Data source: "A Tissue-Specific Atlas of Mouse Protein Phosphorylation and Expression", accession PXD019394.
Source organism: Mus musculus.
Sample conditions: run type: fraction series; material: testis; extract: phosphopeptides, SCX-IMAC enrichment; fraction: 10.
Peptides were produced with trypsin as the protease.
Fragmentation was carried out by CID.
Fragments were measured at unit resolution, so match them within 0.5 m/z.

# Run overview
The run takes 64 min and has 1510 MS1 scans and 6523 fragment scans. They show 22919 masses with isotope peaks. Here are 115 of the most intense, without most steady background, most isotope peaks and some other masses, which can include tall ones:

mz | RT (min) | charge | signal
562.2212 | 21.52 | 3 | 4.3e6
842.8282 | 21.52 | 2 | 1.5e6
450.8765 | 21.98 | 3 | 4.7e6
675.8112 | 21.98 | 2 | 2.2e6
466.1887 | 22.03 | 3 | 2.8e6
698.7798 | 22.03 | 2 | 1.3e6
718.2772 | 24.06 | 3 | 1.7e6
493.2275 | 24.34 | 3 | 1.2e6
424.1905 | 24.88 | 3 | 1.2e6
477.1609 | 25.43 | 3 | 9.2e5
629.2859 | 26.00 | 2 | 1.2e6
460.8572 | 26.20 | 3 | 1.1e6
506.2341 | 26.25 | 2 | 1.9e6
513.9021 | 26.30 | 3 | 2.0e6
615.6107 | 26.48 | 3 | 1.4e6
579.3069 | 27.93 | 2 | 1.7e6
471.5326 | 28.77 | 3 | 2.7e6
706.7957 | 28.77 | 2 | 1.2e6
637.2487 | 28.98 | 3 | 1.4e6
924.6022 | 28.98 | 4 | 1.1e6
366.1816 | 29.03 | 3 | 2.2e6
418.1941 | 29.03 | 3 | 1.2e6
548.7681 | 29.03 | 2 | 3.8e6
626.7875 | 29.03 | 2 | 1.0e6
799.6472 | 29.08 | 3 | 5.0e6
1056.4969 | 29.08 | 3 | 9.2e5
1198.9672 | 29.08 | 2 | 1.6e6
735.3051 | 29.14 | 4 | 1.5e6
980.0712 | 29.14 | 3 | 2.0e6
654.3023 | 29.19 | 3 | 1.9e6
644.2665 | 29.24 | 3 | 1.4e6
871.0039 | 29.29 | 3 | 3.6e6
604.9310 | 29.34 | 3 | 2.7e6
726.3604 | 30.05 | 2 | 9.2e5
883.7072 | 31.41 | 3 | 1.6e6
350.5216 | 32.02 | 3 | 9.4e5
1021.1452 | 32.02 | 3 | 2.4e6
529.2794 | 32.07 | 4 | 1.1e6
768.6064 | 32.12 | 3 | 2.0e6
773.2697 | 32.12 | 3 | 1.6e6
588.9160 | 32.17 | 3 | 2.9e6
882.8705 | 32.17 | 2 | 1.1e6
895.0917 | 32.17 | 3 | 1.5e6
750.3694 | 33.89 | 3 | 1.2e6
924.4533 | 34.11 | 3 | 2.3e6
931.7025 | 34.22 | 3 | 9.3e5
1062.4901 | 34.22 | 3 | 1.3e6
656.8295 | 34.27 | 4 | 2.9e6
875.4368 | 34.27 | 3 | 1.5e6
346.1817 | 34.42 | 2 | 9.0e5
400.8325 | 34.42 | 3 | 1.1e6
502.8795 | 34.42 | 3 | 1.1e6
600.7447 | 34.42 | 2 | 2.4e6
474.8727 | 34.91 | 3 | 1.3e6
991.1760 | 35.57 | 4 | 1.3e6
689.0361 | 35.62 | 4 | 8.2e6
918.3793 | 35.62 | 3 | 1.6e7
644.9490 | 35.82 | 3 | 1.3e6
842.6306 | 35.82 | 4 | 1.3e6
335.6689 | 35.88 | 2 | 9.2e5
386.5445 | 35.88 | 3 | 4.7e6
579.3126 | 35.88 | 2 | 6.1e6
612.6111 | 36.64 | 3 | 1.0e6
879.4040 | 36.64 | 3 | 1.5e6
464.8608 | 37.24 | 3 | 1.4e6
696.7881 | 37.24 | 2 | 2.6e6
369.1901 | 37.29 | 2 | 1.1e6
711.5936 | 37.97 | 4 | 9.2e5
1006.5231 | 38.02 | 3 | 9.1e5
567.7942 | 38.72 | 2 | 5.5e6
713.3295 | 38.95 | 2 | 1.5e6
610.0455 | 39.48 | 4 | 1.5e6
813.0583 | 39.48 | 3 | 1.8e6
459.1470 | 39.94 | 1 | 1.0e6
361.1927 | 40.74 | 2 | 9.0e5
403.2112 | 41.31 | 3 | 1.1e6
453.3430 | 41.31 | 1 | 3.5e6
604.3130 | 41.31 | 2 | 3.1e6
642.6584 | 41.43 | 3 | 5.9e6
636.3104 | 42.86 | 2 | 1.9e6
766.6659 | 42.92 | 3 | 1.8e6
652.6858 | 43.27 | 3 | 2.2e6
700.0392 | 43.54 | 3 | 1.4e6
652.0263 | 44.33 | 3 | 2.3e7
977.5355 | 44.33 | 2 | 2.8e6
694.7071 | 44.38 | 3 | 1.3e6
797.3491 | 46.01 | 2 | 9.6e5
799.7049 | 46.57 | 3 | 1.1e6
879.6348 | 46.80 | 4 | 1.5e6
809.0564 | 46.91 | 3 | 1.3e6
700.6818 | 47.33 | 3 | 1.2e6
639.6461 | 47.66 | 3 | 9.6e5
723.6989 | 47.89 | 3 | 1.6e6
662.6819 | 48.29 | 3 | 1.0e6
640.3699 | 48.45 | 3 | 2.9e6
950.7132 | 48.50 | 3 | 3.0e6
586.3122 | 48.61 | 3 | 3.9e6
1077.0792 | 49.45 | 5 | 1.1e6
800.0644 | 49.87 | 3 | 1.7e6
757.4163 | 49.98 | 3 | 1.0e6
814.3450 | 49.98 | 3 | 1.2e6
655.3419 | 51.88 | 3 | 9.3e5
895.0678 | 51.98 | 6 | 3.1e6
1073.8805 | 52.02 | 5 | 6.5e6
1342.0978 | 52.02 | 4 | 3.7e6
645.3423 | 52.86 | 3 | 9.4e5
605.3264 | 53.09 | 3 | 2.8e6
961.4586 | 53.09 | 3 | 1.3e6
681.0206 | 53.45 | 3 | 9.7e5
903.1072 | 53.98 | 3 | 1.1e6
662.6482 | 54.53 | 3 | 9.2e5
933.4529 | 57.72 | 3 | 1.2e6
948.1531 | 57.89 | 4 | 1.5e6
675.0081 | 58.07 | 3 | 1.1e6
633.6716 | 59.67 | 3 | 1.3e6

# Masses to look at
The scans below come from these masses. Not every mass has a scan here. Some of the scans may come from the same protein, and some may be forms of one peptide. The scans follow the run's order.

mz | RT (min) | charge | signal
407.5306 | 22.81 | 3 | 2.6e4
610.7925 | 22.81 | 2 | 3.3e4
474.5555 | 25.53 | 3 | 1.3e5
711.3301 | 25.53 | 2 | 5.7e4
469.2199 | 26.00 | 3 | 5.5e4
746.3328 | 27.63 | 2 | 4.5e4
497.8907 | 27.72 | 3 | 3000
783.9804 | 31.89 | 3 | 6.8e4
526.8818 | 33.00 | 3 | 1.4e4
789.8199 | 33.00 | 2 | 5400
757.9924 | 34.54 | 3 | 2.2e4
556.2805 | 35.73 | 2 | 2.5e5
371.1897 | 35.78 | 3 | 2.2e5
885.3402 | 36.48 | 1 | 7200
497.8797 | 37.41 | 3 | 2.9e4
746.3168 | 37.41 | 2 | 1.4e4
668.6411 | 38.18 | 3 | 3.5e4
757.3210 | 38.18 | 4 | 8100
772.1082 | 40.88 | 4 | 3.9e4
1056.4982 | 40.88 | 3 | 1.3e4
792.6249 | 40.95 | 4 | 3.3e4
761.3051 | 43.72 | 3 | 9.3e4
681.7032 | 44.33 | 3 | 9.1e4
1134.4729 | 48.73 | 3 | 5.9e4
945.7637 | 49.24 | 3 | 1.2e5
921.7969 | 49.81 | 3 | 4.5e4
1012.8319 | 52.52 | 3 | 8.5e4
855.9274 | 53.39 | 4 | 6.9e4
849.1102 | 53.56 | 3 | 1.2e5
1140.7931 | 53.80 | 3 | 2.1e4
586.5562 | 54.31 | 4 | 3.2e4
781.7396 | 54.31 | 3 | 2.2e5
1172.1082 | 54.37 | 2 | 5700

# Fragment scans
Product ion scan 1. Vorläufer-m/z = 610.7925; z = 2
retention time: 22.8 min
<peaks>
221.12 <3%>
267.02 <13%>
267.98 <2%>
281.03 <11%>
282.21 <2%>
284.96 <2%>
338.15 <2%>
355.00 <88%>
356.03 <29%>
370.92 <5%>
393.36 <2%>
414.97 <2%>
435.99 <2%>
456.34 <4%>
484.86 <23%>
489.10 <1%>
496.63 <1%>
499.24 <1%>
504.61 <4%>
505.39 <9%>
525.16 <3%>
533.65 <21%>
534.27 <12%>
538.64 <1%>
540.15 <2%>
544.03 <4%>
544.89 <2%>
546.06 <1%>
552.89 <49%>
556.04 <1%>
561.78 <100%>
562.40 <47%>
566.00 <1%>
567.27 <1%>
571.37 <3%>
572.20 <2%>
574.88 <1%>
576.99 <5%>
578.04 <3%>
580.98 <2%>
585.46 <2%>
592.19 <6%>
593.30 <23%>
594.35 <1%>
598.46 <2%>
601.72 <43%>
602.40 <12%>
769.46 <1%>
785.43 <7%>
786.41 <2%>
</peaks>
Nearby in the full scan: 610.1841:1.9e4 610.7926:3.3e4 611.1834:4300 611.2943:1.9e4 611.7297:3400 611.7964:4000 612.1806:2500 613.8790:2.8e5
Explained peaks:
- y7, 785.43
- y9-H3PO4++, 456.34
- y10-H3PO4++, 484.86
- y9++ or a6, 505.39
- y11-H3PO4++ or y10++, 533.65
- p-H3PO4++, 561.78
- y7 13C, 786.41
Likeliest peptide: GPGGS(ph)PSGLQKR [fairly high, 90%]; GPGGSPS(ph)GLQKR [very low, 10%]
Positional isomers that this scan does not fully resolve.
Source protein: Protein phosphatase 1 regulatory subunit 14A (Ppp1r14a, Q91VC7)

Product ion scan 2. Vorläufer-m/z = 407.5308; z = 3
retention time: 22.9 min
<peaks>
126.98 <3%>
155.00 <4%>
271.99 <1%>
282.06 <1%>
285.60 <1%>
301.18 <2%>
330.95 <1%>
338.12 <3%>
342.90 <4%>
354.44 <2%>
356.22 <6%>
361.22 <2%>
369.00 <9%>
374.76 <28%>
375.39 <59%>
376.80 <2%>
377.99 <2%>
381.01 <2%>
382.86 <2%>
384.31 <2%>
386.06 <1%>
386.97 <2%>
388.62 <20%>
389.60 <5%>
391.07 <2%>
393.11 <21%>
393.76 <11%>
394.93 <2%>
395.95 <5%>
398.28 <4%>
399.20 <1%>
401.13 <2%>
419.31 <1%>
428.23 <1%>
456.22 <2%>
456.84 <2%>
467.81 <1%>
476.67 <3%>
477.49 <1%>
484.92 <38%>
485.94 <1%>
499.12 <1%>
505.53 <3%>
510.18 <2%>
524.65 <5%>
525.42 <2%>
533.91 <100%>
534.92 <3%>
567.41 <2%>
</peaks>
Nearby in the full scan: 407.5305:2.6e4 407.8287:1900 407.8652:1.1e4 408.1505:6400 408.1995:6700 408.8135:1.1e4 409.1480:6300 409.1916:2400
Explained peaks:
- y7++, 393.11
- y10++ +GGS(ph), 533.91
- y11+++ +P, 388.62
- b2 +GP, 155.00
- y9-H3PO4++, 456.22
- y10-H3PO4++, 484.92
- b5-H3PO4, 338.12
- p-H3PO4+++, 374.76
Likeliest peptide: GPGGS(ph)PSGLQKR [fairly high, 85%]; GPGGSPS(ph)GLQKR [very low, 5%]
Positional isomers that this scan does not fully resolve.
Source protein: Protein phosphatase 1 regulatory subunit 14A (Ppp1r14a, Q91VC7)

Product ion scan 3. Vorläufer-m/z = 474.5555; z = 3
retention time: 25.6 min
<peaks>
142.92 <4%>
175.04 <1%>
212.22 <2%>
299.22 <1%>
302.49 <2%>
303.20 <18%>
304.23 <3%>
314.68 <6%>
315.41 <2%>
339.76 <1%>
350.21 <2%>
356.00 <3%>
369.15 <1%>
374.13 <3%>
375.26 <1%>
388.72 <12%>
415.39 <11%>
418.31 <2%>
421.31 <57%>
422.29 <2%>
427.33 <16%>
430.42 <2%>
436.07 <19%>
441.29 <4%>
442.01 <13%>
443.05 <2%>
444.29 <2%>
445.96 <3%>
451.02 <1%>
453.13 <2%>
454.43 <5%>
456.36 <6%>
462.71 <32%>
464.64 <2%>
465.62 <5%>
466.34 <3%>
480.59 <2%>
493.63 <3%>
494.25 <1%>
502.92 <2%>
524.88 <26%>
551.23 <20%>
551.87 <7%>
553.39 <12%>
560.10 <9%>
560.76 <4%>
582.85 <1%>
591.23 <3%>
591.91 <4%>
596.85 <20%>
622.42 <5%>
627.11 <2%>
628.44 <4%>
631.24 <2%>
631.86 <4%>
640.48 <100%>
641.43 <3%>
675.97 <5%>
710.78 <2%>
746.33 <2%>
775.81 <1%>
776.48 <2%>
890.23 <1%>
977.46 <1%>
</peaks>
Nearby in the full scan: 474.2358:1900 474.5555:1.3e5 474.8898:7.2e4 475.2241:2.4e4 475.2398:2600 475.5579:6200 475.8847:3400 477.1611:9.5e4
Explained peaks:
- y2 +QR, 303.20
- y5 +PLD, 628.44
- y8++ +PRS(ph), 524.88
- y9++ +G, 553.39
- y10++ +S, 596.85
- y11++ +S, 640.48
- y12++ +A, 675.97
- b5, 374.13
- b11++, 560.10
- y11-H3PO4++, 591.23
- y11-H2O+++, 421.31
- b8-H2O++, 388.72
- b11-H2O++, 551.23
- y7-H3PO4++ or y11+++, 427.33
- p-H3PO4+++, 442.01
Likeliest peptide: AASSGPRS(ph)PLDQR [high, 98%]
Source protein: Chromodomain-helicase-DNA-binding protein 1 (Chd1, P40201)

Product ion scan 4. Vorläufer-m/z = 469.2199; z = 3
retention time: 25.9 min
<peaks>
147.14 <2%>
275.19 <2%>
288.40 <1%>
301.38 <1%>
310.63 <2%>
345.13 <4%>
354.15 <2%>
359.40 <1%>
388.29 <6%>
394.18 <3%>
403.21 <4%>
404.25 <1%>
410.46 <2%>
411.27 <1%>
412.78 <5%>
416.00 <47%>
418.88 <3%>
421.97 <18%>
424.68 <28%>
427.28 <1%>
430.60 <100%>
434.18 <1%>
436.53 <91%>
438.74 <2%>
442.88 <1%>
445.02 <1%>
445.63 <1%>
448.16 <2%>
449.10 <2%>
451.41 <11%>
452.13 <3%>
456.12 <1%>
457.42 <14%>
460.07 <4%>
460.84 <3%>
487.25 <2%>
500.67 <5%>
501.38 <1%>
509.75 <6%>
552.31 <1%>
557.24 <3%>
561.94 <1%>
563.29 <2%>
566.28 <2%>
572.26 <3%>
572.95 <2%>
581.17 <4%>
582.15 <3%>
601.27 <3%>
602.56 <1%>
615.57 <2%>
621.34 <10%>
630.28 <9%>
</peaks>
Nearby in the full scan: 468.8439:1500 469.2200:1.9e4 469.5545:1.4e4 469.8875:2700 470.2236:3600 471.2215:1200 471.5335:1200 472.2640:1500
Explained peaks:
- y2 +QK, 275.19
- y3 +I, 388.29
- y5 +NV, 601.27
- y8++ +PGS, 421.97
- b8++, 403.21
- b10++ +NV, 509.75
- b11++ +I, 566.28
- b12++ +Q, 630.28
- b6-H3PO4, 563.29
- b8-H3PO4++, 354.15
- b9-H2O++, 451.41
- b12-H2O++, 621.34
- p-H3PO4+++, 436.53
Likeliest peptide: SHATS(ph)PGSNVIQK [medium, 80%]; S(ph)HATSPGSNVIQK [very low, 15%]
Positional isomers that this scan does not fully resolve.
Source protein: Centrosomal protein of 85 kDa (Cep85, Q8BMK0)

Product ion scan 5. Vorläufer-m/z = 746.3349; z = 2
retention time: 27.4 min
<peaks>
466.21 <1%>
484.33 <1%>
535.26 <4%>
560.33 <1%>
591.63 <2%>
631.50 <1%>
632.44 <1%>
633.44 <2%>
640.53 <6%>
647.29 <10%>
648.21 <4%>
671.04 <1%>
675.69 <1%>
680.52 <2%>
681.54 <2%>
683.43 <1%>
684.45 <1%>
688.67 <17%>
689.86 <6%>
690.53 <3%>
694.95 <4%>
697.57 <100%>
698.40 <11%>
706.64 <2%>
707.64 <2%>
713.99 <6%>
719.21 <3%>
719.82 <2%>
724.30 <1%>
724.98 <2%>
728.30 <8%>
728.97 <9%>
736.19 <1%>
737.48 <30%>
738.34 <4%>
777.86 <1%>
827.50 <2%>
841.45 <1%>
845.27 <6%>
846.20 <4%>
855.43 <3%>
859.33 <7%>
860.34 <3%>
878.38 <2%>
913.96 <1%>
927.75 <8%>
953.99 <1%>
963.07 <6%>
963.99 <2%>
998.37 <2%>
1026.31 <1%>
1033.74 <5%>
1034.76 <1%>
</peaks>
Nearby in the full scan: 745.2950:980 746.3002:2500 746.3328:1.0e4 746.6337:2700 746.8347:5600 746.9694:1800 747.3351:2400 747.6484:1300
Explained peaks:
- y6, 647.29
- y8 +PD, 859.33
- b7, 845.27
- b5-H3PO4, 535.26
- p-H3PO4++, 697.57
- p-H2O++, 737.48
- y6 13C, 648.21
- b7 13C, 846.20
- y8 13C, 860.34
Likeliest peptide: (pyro)-QTPRS(ph)PDSTANVR [high, 99%]
Source protein: SLIT-ROBO Rho GTPase-activating protein 2 (Srgap2, Q91Z67)

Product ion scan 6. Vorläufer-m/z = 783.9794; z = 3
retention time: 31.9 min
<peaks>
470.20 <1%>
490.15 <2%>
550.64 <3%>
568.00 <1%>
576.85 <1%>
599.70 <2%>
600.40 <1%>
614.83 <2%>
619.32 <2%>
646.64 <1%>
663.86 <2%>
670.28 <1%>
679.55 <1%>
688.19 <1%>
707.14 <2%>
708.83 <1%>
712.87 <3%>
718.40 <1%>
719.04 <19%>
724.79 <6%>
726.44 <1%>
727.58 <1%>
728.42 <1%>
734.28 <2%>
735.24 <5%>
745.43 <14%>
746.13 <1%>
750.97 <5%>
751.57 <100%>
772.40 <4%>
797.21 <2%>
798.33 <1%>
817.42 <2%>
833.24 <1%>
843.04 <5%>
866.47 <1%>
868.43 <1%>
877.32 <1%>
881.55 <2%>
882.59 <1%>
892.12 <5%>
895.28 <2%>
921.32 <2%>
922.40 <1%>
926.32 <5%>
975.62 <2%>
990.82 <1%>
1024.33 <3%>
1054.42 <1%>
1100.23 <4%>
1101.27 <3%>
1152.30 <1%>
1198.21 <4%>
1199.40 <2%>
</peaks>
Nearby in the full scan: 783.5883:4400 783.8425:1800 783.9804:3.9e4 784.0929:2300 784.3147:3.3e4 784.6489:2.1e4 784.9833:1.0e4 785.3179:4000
Explained peaks:
- y3 +WER, 490.15
- y9, 1198.21
- b9, 895.28
- b10 +E, 1024.33
- y9-H3PO4++, 550.64
- y11-H2O++, 719.04
- b11-H3PO4, 1054.42
- p-H3PO4+++, 751.57
- y9 13C, 1199.40
Likeliest peptide: AGGSKS(ph)PTEEKPAS(ph)EDEWER [medium, 80%]; AGGS(ph)KSPTEEKPAS(ph)EDEWER [very low, 15%]
Positional isomers that this scan does not fully resolve.
Source protein: Pre-mRNA-splicing factor ATP-dependent RNA helicase DHX16 (Dhx16, Q921Y1)

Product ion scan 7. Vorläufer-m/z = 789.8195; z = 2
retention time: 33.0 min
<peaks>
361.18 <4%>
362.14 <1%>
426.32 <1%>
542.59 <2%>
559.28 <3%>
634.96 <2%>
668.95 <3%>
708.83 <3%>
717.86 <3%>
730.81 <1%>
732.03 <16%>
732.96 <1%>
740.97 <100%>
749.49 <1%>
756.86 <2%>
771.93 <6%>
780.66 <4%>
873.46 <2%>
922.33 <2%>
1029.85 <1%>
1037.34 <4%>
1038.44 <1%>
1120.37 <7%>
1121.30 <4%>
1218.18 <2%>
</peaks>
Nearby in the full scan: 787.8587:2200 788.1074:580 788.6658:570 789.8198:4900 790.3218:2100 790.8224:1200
Explained peaks:
- y11++, 717.86
- b9, 922.33
- b10 +D, 1037.34
- y4-H3PO4, 559.28
- y11-H3PO4++, 668.95
- y11-H2O++, 708.83
- b11-H3PO4, 1120.37
- p-H3PO4++, 740.97
- p-H2O++, 780.66
- b10 13C, 1038.44
- b11-H3PO4 13C, 1121.30
Likeliest peptide: GSSFQSGRDDT(ph)WR [fairly high, 90%]
Source protein: Exocyst complex component 2 (Exoc2, Q9D4H1)

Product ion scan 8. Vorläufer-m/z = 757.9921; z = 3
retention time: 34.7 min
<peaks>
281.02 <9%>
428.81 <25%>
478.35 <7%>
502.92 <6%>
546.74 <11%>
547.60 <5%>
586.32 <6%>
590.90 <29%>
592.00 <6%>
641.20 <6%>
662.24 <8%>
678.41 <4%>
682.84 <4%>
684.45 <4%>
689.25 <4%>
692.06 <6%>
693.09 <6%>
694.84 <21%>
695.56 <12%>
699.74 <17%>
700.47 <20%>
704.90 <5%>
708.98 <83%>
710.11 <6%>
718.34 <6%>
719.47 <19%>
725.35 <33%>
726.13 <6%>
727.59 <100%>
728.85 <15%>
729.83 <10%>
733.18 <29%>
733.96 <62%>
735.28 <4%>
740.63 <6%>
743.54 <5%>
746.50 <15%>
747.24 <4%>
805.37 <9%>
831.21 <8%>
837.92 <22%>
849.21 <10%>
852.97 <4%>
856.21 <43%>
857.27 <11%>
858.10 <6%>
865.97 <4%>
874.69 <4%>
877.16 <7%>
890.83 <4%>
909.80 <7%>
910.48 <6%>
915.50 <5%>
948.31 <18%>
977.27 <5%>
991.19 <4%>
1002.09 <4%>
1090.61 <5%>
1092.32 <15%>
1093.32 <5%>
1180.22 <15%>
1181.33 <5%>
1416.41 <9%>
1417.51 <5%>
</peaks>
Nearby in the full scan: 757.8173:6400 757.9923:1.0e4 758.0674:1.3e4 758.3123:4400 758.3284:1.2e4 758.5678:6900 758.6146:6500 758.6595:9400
Explained peaks:
- y6, 856.21
- y9 +PQV, 1180.22
- y9++, 590.90
- y10++ +T, 641.20
- y13++ +GGA, 733.96
- b10, 991.19
- b11 +T, 1092.32
- b11++, 546.74
- b14 +PQV, 1416.41
- b14++, 708.98
- b14-H2O++, 699.74
- p-H3PO4+++, 725.35
- b11 13C, 1093.32
- y9 13C, 1181.33
- b14 13C, 1417.51
Likeliest peptide: NHLSPQEGGATPQVPS(ph)PC(cam)C(cam)R [fairly high, 90%]
Source protein: Sentrin-specific protease 3 (Senp3, Q9EP97)

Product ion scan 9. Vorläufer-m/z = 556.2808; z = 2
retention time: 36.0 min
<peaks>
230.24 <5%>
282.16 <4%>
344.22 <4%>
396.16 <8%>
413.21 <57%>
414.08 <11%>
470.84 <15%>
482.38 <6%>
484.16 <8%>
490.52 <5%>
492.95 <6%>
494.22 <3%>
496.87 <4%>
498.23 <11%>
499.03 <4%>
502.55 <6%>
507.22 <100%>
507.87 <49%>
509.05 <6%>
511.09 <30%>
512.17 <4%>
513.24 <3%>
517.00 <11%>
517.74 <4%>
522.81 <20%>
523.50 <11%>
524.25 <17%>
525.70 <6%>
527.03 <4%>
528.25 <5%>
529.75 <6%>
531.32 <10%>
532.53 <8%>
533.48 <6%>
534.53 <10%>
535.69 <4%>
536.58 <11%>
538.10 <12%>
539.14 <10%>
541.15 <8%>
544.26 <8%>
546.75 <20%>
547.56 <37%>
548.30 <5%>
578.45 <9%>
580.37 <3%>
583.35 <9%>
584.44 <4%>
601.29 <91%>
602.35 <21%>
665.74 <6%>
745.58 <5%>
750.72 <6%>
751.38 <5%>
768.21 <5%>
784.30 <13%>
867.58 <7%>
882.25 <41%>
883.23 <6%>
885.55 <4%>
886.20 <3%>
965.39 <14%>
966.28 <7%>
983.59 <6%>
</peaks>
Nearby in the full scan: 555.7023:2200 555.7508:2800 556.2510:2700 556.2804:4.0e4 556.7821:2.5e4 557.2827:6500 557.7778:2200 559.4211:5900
Explained peaks:
- y5, 601.29
- y6 +S(ph), 768.21
- y7 +N, 882.25
- b2 +TK, 230.24
- b3 +N, 344.22
- b4 +S(ph), 511.09
- b8, 965.39
- y7-H3PO4, 784.30
- b4-H3PO4, 413.21
- b4-NH3, 494.22
- b8-H3PO4, 867.58
- p-H3PO4++, 507.22
- p-H2O++, 547.56
- b4-H3PO4 13C, 414.08
- b4 13C, 512.17
- y5 13C, 602.35
- y7 13C, 883.23
- b8 13C, 966.28
Likeliest peptide: TKNS(ph)PPFLK [fairly high, 95%]
Source protein: Zinc finger protein 318 (Znf318, Q99PP2)

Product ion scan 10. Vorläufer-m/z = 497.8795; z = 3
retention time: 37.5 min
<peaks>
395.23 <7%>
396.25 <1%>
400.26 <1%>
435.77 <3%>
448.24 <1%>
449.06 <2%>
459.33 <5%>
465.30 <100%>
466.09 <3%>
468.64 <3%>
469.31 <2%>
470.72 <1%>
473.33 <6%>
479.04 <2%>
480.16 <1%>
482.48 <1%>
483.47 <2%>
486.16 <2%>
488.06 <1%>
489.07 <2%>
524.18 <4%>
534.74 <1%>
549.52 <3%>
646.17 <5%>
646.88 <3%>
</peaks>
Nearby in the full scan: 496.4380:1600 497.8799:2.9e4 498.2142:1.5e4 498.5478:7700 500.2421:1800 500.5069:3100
Explained peaks:
- y3 +YGR, 395.23
- y4 +E, 524.18
- y9++, 646.17
- b7-H3PO4++, 435.77
- p-H3PO4+++, 465.30
- y3 13C, 396.25
Likeliest peptide: SLREES(ph)WEYGR [fairly high, 85%]
Source protein: Putative RNA-binding protein Luc7-like 1 (Luc7l, Q9CYI4)

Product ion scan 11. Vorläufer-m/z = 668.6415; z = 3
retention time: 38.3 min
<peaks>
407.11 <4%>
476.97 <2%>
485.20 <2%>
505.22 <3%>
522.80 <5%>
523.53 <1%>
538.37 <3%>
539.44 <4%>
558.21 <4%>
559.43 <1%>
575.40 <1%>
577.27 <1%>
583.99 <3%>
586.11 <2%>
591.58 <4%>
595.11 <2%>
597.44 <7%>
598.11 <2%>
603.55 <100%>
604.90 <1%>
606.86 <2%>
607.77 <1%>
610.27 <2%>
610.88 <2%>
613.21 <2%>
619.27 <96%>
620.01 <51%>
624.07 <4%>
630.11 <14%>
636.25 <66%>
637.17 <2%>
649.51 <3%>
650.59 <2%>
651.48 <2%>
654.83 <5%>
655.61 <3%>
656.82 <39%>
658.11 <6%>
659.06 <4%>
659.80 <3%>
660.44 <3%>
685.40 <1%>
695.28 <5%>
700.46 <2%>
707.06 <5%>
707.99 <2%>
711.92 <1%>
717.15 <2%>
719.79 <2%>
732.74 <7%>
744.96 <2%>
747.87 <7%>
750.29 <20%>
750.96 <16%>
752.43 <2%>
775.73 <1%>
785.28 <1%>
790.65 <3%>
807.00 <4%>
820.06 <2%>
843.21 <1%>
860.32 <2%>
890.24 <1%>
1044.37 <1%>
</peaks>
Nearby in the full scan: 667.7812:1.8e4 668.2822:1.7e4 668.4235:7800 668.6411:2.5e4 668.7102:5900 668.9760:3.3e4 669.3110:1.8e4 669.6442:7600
Explained peaks:
- y10++, 522.80
- y11++ +A, 558.21
- y14++ +TPV, 707.06
- y15++ +S, 750.29
- y16++ +L, 807.00
- b4, 505.22
- b4-H3PO4, 407.11
- p-H3PO4+++, 636.25
Likeliest peptide: S(ph)S(ph)GLSTPVAPSAGHLAHVR [fairly high, 95%]
Source protein: KN motif and ankyrin repeat domain-containing protein 2 (Kank2, Q8BX02)

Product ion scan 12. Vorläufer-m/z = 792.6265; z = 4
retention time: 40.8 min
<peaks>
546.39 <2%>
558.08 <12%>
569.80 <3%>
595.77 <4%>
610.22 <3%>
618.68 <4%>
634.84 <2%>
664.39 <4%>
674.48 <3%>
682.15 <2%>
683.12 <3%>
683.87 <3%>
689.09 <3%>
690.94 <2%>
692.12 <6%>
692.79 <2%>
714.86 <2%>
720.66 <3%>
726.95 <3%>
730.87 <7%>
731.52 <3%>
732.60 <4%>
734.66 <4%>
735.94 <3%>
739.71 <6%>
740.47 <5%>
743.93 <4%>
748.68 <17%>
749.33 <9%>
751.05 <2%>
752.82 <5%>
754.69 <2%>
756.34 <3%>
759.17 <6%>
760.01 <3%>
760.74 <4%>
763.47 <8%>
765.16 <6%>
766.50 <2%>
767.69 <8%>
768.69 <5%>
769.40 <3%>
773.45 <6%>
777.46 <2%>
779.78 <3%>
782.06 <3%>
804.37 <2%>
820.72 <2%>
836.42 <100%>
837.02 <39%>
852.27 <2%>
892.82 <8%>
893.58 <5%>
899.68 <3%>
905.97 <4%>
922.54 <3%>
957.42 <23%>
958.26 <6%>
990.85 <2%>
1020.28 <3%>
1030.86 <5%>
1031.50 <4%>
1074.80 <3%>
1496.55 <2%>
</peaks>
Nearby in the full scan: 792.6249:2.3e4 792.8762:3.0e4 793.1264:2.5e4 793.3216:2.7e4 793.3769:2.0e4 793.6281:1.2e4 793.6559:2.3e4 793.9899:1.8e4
Explained peaks:
- y17++, 836.42
- y17+++, 558.08
- y18++ +I, 892.82
- y19++ +E, 957.42
- b8, 852.27
- b14, 1496.55
- b14++, 749.33
- b10-H3PO4, 922.54
Likeliest peptide: TPSS(ph)PSKSPASFEIPASTTEADGDGLNKPAK [very low, 35%]; T(ph)PSSPSKSPASFEIPASTTEADGDGLNKPAK [very low, 20%]; TPSSPSKS(ph)PASFEIPASTTEADGDGLNKPAK [very low, 15%]; TPS(ph)SPSKSPASFEIPASTTEADGDGLNKPAK [very low, 10%]
Positional isomers that this scan does not fully resolve.
Source protein: Transforming acidic coiled-coil-containing protein 2 (Tacc2, Q9JJG0), if the peptide is right

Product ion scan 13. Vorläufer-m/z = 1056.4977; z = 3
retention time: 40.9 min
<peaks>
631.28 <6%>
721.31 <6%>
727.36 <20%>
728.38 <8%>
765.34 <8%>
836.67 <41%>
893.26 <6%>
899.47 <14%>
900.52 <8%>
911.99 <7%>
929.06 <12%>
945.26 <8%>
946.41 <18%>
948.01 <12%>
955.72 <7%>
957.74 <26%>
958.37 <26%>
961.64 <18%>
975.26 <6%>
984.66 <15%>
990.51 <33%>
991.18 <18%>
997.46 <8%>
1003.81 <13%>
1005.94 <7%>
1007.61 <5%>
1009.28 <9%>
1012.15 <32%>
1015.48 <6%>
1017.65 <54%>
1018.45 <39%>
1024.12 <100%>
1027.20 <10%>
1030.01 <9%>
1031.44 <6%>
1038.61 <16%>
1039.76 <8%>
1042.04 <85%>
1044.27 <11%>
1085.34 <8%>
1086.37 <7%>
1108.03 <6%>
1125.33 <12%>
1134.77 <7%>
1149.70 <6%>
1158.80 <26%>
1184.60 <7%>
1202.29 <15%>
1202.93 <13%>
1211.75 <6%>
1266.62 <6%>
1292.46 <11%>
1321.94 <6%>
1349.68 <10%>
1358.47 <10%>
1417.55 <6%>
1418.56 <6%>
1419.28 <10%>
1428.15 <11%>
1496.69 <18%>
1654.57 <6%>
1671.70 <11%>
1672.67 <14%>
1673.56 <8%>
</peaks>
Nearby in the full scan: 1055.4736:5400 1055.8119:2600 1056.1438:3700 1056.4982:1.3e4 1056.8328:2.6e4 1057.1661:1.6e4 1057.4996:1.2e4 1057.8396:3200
Explained peaks:
- y7, 727.36
- y9 +GD, 899.47
- y11 +AD, 1085.34
- y17, 1671.70
- y17++, 836.67
- y18++ +I, 893.26
- y19++ +E, 957.74
- y23++, 1158.80
- y24++ +S, 1202.29
- y27++ +PSK, 1358.47
- y28+++ +S(ph), 961.64
- b7, 765.34
- b14, 1496.69
- b20++, 1042.04
- y10-NH3, 997.46
- y23-H2O++, 1149.70
- b30-H3PO4+++, 975.26
- y29+++ or y30-H3PO4+++, 990.51
- p-H3PO4+++, 1024.12
- y7 13C, 728.38
- y9 13C, 900.52
- y17 13C, 1672.67
Likeliest peptide: TPSS(ph)PSKSPASFEIPASTTEADGDGLNKPAK [low, 40%]; T(ph)PSSPSKSPASFEIPASTTEADGDGLNKPAK [very low, 25%]; TPS(ph)SPSKSPASFEIPASTTEADGDGLNKPAK [very low, 10%]; TPSSPS(ph)KSPASFEIPASTTEADGDGLNKPAK [very low, 5%]
Positional isomers that this scan does not fully resolve.
Source protein: Transforming acidic coiled-coil-containing protein 2 (Tacc2, Q9JJG0)

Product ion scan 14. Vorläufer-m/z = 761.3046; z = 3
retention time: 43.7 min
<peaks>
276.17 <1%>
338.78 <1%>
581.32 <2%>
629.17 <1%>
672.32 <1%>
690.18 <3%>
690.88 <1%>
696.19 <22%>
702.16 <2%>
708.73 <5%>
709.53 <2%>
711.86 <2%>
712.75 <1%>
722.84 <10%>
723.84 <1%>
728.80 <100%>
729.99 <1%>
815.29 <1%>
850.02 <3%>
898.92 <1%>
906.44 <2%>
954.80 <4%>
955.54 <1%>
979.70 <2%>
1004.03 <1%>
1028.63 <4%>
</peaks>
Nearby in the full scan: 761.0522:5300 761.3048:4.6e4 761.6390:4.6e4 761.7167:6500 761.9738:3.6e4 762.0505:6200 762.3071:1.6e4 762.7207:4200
Explained peaks: none made
Likeliest peptide: unidentified

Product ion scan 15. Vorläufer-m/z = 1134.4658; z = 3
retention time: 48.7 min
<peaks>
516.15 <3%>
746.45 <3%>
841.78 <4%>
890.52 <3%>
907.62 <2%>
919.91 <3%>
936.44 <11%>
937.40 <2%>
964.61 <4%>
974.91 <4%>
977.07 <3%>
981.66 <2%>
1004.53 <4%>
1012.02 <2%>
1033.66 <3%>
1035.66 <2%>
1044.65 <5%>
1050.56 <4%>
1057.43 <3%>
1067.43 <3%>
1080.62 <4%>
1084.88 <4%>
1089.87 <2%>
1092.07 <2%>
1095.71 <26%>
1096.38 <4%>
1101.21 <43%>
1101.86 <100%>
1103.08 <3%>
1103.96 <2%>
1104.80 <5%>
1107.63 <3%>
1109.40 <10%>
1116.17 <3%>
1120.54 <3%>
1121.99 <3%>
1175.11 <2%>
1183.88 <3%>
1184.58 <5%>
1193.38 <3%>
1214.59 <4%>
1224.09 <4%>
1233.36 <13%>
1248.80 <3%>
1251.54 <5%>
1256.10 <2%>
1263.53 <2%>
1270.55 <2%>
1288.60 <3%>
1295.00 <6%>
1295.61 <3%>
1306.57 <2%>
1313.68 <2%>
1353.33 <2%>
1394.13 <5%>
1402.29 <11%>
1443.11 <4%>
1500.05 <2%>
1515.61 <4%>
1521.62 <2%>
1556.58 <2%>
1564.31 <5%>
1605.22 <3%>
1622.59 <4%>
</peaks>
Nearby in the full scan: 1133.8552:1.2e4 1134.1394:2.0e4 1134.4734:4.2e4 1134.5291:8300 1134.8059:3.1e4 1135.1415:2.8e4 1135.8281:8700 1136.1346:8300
Explained peaks:
- y6, 746.45
- y8 +EE, 1004.53
- y14++, 890.52
- y17++ +AGD, 1012.02
- y18++ +C(cam), 1092.07
- y19++ +G, 1120.54
- y21++ +PQ(deam), 1233.36
- b8, 936.44
- b15, 1622.59
- b24++, 1394.13
- b26++ +VI, 1500.05
- y10-H2O, 1214.59
- y21-H3PO4++, 1184.58
- y23-H3PO4++, 1313.68
- b20-H3PO4++, 1101.21
- b27-H3PO4++, 1515.61
- p-H3PO4+++, 1101.86
- b8 13C, 937.40
Likeliest peptide: SFEEGKEEPQ(deam)GC(cam)AGDHS(ph)ENEVEEMVIEVR [low, 45%]; SFEEGKEEPQGC(cam)AGDHS(ph)ENEVEEMVIEVR as its M+1 isotope [very low, 30%]; SFEEGKEEPQGC(cam)AGDHS(ph)EN(deam)EVEEMVIEVR [very low, 15%]
A deamidated peptide is hard to tell from a heavier isotope of the unmodified one.
Source protein: Speckle targeted PIP5K1A-regulated poly(A) polymerase (Tut1, Q8R3F9)

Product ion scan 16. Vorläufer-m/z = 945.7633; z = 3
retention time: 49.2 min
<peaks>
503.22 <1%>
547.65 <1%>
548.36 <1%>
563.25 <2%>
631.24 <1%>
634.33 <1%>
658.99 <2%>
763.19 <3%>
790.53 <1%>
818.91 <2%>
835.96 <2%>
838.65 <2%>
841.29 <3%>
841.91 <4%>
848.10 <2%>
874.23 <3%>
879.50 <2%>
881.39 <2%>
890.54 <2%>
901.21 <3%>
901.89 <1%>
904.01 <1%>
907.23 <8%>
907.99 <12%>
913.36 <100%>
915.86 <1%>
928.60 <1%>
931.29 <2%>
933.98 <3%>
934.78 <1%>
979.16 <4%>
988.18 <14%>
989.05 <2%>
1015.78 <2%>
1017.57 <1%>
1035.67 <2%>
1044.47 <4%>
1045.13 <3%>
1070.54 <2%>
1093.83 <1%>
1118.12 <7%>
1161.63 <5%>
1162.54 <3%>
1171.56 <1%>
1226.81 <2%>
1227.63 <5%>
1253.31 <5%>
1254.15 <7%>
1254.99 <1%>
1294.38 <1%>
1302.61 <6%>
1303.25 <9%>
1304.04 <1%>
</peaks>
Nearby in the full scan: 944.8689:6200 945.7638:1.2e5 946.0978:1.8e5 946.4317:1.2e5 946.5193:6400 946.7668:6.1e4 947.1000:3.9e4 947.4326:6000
Explained peaks:
- y5, 563.25
- y18++, 988.18
- y19++ +L, 1044.47
- y20++ +F, 1118.12
- y21++ +S, 1161.63
- y23+++ +S(ph)M, 874.23
- b23++, 1302.61
- y18-H2O++, 979.16
- p-H3PO4+++, 913.36
Likeliest peptide: TNS(ph)MSFLPVVKEEAEESSVKSEDGR [low, 40%]; T(ph)NSMSFLPVVKEEAEESSVKSEDGR [very low, 35%]; TNSMS(ph)FLPVVKEEAEESSVKSEDGR [very low, 10%]
Positional isomers that this scan does not fully resolve.
Source protein: Nesprin-2 (Syne2, Q6ZWQ0)

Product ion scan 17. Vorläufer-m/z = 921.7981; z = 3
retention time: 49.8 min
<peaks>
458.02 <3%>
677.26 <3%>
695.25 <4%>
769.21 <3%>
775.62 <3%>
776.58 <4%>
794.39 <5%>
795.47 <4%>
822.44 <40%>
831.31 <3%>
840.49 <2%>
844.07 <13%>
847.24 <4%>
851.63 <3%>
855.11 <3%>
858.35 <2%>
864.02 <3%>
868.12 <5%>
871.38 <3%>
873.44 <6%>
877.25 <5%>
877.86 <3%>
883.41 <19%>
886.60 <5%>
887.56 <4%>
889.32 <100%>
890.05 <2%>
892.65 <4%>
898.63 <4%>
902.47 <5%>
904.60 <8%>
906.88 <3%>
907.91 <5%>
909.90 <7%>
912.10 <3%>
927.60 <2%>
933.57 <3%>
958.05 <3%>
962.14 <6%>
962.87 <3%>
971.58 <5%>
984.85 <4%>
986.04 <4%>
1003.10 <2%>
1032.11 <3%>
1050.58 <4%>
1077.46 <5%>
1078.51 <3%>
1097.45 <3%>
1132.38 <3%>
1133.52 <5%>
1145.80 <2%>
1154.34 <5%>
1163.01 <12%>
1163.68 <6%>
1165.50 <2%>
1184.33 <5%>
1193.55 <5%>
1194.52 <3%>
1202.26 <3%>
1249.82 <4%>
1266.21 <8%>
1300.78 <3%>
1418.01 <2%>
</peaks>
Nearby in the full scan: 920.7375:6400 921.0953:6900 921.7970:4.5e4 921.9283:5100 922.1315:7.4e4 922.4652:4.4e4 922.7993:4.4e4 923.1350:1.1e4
Explained peaks:
- y7, 822.44
- y9 +FQ, 1097.45
- y14++, 844.07
- y18++, 1050.58
- y20++ +PQ, 1163.01
- b10, 1077.46
- b20++, 1133.52
- b8-H3PO4, 794.39
- b16-H3PO4++, 858.35
- p-H3PO4+++, 889.32
- b10 13C, 1078.51
Likeliest peptide: LSAS(ph)PQEVGKPYLESFQPNLHITK [medium, 70%]; LS(ph)ASPQEVGKPYLESFQPNLHITK [very low, 30%]
Positional isomers that this scan does not fully resolve.
Source protein: Reticulon-4 (Rtn4, Q99P72)

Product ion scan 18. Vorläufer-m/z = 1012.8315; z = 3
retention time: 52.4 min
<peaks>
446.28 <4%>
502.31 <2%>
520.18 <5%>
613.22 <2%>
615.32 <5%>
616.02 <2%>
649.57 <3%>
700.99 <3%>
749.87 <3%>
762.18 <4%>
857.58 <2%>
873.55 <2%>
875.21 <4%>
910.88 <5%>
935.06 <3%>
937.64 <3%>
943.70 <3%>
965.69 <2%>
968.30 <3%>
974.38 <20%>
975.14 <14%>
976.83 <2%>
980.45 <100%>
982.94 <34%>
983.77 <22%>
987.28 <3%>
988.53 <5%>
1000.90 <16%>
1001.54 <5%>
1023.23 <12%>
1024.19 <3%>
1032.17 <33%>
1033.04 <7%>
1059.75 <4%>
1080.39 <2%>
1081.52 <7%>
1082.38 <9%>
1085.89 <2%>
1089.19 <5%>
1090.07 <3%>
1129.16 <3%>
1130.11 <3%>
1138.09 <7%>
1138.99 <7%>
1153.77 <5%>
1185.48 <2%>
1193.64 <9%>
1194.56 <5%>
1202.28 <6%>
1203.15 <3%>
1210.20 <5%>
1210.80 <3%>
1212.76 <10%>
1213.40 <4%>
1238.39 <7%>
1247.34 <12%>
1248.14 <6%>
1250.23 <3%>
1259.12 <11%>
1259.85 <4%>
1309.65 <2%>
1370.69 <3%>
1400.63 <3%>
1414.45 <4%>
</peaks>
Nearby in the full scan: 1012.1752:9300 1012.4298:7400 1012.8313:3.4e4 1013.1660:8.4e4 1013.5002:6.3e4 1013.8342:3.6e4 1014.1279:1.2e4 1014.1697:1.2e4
Explained peaks:
- y4, 446.28
- y5 +S(ph), 613.22
- y13++, 749.87
- y18++, 1032.17
- y19++ +V, 1081.52
- y20++ +L, 1138.09
- y22++ +LE, 1259.12
- y23++ +T, 1309.65
- b5, 520.18
- b22++, 1212.76
- y13-H3PO4, 1400.63
- y13-H3PO4++, 700.99
- y18-H2O++, 1023.23
- y20-H3PO4++, 1089.19
- y21-H3PO4++, 1153.77
- y21-H2O++, 1193.64
- y22-H3PO4++, 1210.20
- b5-H2O, 502.31
- b6-H2O, 615.32
- b23-H3PO4++, 1247.34
- b9 or y17-H2O++, 974.38
- p-H3PO4+++, 980.45
Likeliest peptide: (pyro)-QPPLTLELVPNHTDSLNSSQRLS(ph)PSSR [fairly high, 85%]
Source protein: Ral GTPase-activating protein subunit beta (Ralgapb, Q8BQZ4)

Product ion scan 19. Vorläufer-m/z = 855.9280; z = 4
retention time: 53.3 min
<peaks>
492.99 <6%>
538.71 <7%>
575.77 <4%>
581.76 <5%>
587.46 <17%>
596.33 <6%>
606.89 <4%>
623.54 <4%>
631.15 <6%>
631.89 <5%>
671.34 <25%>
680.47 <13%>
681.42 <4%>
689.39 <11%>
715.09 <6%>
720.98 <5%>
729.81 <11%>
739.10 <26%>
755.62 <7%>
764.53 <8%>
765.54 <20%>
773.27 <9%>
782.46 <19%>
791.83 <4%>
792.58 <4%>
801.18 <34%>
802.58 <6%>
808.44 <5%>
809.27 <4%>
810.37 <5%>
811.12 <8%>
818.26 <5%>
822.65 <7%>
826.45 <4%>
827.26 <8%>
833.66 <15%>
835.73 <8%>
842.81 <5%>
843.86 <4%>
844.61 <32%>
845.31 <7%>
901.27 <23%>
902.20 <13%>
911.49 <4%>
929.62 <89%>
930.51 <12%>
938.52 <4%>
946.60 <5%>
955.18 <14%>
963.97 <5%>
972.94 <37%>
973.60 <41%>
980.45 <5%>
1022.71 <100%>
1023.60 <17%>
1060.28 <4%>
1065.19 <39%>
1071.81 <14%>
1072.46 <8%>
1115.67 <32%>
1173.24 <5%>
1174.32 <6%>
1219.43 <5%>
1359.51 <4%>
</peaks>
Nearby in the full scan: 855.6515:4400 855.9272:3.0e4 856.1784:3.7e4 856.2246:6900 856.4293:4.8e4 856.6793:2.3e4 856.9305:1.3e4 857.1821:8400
Explained peaks:
- y6, 773.27
- y11++, 671.34
- y13++ +TS, 765.54
- y15++ +SA, 844.61
- y16++ +I, 901.27
- y17++ +G, 929.62
- y18++ +S, 972.94
- y19++ +V, 1022.71
- y21++ +SV, 1115.67
- y27+++, 955.18
- y30+++ +SSR, 1065.19
- b13++, 689.39
- b14++ +V, 739.10
- b15++ +S, 782.46
- b16++ +G, 811.12
- b19++ +ISA, 946.60
- b8-H3PO4, 826.45
- b10-H3PO4, 980.45
- b11-H2O++, 587.46
- y14++ or y23+++, 801.18
Likeliest peptide: EVSSRPST(ph)PGLSVVSGISATSEDIPNKIEDLR [very low, 35%]; EVSSRPS(ph)TPGLSVVSGISATSEDIPNKIEDLR [very low, 20%]; EVSS(ph)RPSTPGLSVVSGISATSEDIPNKIEDLR [very low, 20%]; EVS(ph)SRPSTPGLSVVSGISATSEDIPNKIEDLR [very low, 20%]
Positional isomers that this scan does not fully resolve.
Source protein: GTPase-activating protein and VPS9 domain-containing protein 1 (Gapvd1, Q6PAR5)

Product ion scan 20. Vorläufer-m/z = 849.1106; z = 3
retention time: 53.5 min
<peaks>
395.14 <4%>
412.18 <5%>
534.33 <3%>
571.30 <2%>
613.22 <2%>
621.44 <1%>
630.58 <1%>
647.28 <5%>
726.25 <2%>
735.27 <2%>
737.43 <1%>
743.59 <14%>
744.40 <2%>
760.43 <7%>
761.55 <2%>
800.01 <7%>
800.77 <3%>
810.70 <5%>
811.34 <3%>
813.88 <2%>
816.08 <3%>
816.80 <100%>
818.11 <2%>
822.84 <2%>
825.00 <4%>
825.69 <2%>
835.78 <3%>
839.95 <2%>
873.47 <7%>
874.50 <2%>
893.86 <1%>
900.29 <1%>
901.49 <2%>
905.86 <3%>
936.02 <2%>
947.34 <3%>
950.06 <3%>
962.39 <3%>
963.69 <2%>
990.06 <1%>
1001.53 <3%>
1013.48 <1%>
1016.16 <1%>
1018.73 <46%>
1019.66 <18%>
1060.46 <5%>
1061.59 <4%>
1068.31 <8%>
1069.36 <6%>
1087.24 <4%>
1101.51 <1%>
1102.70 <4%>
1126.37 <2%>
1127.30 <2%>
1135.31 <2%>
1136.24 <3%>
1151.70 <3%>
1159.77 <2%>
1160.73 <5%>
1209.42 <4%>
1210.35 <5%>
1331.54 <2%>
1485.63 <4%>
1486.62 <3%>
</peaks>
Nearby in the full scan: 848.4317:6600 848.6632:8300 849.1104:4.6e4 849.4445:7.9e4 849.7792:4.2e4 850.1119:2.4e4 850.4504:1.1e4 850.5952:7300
Explained peaks:
- y4, 534.33
- y5 +I, 647.28
- y6 +I, 760.43
- y7 +L, 873.47
- y8 +K, 1001.53
- y12, 1485.63
- y12++, 743.59
- y13++ +L, 800.01
- y15++ +VL, 905.86
- y17++ +PQ, 1018.73
- y19++ +S(ph)V, 1151.70
- b6, 735.27
- b8 +VL, 947.34
- b9 +L, 1060.46
- b16++, 950.06
- y19-H3PO4++, 1102.70
- b4-H3PO4, 412.18
- b16-H3PO4++, 901.49
- p-H3PO4+++, 816.80
- y6 13C, 761.55
- y7 13C, 874.50
- y12 13C, 1486.62
Likeliest peptide: KDS(ph)VPQVLLPEEEKLIIEETR [high, 99%]
Source protein: Rho guanine nucleotide exchange factor 6 (Arhgef6, Q8K4I3)

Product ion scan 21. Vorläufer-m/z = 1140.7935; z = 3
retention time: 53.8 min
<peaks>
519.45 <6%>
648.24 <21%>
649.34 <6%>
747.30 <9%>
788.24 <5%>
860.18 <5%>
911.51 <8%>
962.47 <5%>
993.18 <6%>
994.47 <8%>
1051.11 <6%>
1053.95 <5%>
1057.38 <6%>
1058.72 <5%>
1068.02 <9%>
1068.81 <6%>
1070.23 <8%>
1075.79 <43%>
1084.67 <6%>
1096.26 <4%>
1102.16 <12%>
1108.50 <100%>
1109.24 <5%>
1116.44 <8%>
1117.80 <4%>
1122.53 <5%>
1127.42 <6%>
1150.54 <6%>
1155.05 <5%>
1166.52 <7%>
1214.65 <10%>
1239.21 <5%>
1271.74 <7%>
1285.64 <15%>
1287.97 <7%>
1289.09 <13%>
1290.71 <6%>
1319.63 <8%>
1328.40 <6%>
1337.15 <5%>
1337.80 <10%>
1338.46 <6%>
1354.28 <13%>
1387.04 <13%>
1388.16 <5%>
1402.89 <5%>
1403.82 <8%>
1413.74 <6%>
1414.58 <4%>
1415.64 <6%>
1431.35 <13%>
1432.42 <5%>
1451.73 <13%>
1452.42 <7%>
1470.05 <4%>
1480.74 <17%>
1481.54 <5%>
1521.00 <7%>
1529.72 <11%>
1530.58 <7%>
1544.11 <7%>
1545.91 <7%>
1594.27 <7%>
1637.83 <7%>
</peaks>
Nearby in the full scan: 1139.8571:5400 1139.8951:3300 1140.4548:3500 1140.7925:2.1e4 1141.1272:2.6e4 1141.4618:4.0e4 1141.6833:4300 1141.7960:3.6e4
Explained peaks:
- y6, 648.24
- y7 +V, 747.30
- y10 +EDM, 1122.53
- y17++, 1068.02
- b9, 1057.38
- b11 +DI, 1285.64
- b15++, 911.51
- b19++, 1214.65
- b22++ +DMV, 1387.04
- b23++ +E, 1451.73
- b25++ +GV, 1529.72
- b26++ +E, 1594.27
- b27++ +S, 1637.83
- y18-H3PO4++, 1075.79
- b24-H3PO4++, 1431.35
- b25-H3PO4++, 1480.74
- b21++ or b22-H3PO4++, 1337.80
- p-H3PO4+++, 1108.50
- y6 13C, 649.34
Likeliest peptide: IREPGEVEFDIEEDYT(ph)T(ph)DEDMVEGVESK [low, 40%]; IREPGEVEFDIEEDY(ph)T(ph)TDEDMVEGVESK [low, 40%]; IREPGEVEFDIEEDY(ph)TT(ph)DEDMVEGVESK [very low, 15%]
Positional isomers that this scan does not fully resolve.
Source protein: Histone lysine demethylase PHF8 (Phf8, Q80TJ7)

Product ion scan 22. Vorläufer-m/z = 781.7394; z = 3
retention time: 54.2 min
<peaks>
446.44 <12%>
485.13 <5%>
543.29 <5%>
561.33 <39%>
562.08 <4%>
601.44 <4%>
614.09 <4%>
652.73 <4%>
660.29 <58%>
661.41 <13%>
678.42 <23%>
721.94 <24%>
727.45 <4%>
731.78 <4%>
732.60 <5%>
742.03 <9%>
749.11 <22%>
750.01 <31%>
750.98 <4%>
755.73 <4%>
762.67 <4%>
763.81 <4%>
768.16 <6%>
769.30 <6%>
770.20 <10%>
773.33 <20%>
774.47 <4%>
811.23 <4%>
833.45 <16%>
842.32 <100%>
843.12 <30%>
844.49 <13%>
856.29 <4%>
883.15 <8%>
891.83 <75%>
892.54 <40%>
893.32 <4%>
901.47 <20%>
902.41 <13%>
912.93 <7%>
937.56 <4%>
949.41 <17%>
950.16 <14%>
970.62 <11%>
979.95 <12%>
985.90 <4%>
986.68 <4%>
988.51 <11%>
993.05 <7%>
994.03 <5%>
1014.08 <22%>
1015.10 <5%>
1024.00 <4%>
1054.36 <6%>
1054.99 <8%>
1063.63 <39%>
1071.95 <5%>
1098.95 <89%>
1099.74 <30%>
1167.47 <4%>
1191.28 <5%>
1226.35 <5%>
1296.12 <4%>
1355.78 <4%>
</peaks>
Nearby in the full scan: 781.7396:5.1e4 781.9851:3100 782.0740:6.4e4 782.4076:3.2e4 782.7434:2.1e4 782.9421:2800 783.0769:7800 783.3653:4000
Explained peaks:
- y4, 446.44
- y5 +D, 561.33
- y6 +V, 660.29
- y7 +L, 773.33
- y8 +A, 844.49
- y9 +G, 901.47
- y10 +S, 988.51
- y18++, 979.95
- b6, 485.13
- b13, 1355.78
- b13++, 678.42
- b14++ +S, 721.94
- b17++ +GAL, 842.32
- b18++ +V, 891.83
- b19++ +D, 949.41
- b20++ +E, 1014.08
- b21++ +V, 1063.63
- b22++ +A, 1098.95
- y5-H2O, 543.29
- b17-H2O++, 833.45
- y18-H2O++ or y10-H2O, 970.62
- b21-NH3++ or b21-H2O++, 1054.99
- y6 13C, 661.41
- y7 13C, 774.47
- y9 13C, 902.41
Likeliest peptide: GAVSAVQQELDKESGALVDEVAK [high, 99%]
Source protein: Methionine aminopeptidase 2 (Metap2, O08663)

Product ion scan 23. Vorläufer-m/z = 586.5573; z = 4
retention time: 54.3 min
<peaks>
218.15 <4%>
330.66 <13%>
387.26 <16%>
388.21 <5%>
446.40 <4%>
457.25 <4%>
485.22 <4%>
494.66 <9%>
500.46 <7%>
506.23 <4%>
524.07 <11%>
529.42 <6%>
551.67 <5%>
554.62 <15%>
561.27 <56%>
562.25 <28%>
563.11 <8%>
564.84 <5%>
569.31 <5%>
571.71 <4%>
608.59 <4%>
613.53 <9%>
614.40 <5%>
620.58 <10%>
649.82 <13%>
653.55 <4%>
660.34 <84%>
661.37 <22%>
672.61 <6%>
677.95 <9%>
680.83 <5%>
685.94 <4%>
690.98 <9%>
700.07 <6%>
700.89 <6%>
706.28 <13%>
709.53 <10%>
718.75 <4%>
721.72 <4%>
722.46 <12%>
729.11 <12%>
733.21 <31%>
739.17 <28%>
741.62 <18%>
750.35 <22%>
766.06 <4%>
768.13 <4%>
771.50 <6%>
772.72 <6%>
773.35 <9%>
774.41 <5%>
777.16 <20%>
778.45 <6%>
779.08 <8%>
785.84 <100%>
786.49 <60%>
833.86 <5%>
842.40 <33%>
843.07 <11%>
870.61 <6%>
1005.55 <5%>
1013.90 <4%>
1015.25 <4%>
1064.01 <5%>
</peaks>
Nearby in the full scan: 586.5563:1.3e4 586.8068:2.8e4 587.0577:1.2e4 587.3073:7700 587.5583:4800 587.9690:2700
Same neutral mass as scan 22, in a different charge state and at about the same time. The peaks in common include scan 22's b6, b17++, y4, y5, y6 and y7.
Explained peaks:
- y2 +AK, 218.15
- y4 +EV, 446.40
- y5 +D, 561.27
- y6 +V, 660.34
- y6++, 330.66
- y7 +L, 773.35
- y7++, 387.26
- y13++, 680.83
- y17+++, 620.58
- y19++ +AV, 1015.25
- y20+++ +S, 706.28
- y21+++ +V, 739.17
- b6, 485.22
- b7 +Q, 613.53
- b9 +QE, 870.61
- b15++, 750.35
- b16++ +A, 785.84
- b17++ +L, 842.40
- b16-H2O++, 777.16
- b8 or b15-H2O++, 741.62
- y5 13C, 562.25
- b7 13C, 614.40
- y6 13C, 661.37
- y7 13C, 774.41
Likeliest peptide: GAVSAVQQELDKESGALVDEVAK [high, 99%]
Source protein: Methionine aminopeptidase 2 (Metap2, O08663)

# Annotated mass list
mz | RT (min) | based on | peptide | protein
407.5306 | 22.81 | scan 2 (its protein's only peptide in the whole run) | GPGGS(ph)PSGLQKR (site uncertain) | Ppp1r14a (rests on one peptide)
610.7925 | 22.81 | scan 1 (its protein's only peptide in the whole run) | GPGGS(ph)PSGLQKR (site uncertain) | Ppp1r14a (rests on one peptide)
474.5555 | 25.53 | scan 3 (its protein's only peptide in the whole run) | AASSGPRS(ph)PLDQR | Chd1 (rests on one peptide)
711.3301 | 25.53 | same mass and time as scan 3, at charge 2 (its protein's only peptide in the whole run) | AASSGPRS(ph)PLDQR | Chd1 (rests on one peptide)
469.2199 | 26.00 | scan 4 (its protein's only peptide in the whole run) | SHATS(ph)PGSNVIQK (site uncertain) | Cep85 (rests on one peptide)
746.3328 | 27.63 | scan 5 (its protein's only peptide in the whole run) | (pyro)-QTPRS(ph)PDSTANVR | Srgap2 (rests on one peptide)
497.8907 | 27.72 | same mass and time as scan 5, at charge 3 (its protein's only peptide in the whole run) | (pyro)-QTPRS(ph)PDSTANVR | Srgap2 (rests on one peptide)
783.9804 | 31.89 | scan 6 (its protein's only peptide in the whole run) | AGGSKS(ph)PTEEKPAS(ph)EDEWER (site uncertain) | Dhx16 (rests on one peptide)
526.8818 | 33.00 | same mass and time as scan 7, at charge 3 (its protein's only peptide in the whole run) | GSSFQSGRDDT(ph)WR | Exoc2 (rests on one peptide)
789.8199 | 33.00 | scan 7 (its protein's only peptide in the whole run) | GSSFQSGRDDT(ph)WR | Exoc2 (rests on one peptide)
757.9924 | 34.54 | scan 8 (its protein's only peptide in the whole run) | NHLSPQEGGATPQVPS(ph)PC(cam)C(cam)R | Senp3 (rests on one peptide)
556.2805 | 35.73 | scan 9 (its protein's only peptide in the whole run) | TKNS(ph)PPFLK | Znf318 (rests on one peptide)
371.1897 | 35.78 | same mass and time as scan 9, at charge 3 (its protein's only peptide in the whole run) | TKNS(ph)PPFLK | Znf318 (rests on one peptide)
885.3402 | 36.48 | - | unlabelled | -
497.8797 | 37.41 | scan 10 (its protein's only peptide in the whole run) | SLREES(ph)WEYGR | Luc7l (rests on one peptide)
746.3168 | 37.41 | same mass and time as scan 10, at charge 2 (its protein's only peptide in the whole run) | SLREES(ph)WEYGR | Luc7l (rests on one peptide)
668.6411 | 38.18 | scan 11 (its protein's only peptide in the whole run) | S(ph)S(ph)GLSTPVAPSAGHLAHVR | Kank2 (rests on one peptide)
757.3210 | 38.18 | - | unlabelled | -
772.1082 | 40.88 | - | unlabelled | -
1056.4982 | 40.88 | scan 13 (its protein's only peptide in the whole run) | TPSS(ph)PSKSPASFEIPASTTEADGDGLNKPAK (site uncertain) | Tacc2 (rests on one peptide)
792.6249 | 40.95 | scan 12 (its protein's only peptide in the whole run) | TPSS(ph)PSKSPASFEIPASTTEADGDGLNKPAK (only a guess) | Tacc2, if the peptide is right (rests on one peptide)
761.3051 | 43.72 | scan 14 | unlabelled | -
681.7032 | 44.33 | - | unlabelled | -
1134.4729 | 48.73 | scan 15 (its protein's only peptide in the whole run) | SFEEGKEEPQ(deam)GC(cam)AGDHS(ph)ENEVEEMVIEVR (uncertain) | Tut1 (rests on one peptide)
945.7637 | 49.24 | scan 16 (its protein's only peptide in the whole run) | TNS(ph)MSFLPVVKEEAEESSVKSEDGR (site uncertain) | Syne2 (rests on one peptide)
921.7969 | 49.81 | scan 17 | LSAS(ph)PQEVGKPYLESFQPNLHITK (site uncertain) | Rtn4
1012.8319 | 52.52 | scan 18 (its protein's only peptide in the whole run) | (pyro)-QPPLTLELVPNHTDSLNSSQRLS(ph)PSSR | Ralgapb (rests on one peptide)
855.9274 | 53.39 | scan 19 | EVSSRPST(ph)PGLSVVSGISATSEDIPNKIEDLR (site uncertain) | Gapvd1
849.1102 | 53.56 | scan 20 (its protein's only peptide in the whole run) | KDS(ph)VPQVLLPEEEKLIIEETR | Arhgef6 (rests on one peptide)
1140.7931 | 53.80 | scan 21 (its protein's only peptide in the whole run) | IREPGEVEFDIEEDYT(ph)T(ph)DEDMVEGVESK (site uncertain) | Phf8 (rests on one peptide)
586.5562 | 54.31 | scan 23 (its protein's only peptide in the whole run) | GAVSAVQQELDKESGALVDEVAK | Metap2 (rests on one peptide)
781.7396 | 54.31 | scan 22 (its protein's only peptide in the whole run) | GAVSAVQQELDKESGALVDEVAK | Metap2 (rests on one peptide)
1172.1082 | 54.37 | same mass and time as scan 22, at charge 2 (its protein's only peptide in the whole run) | GAVSAVQQELDKESGALVDEVAK | Metap2 (rests on one peptide)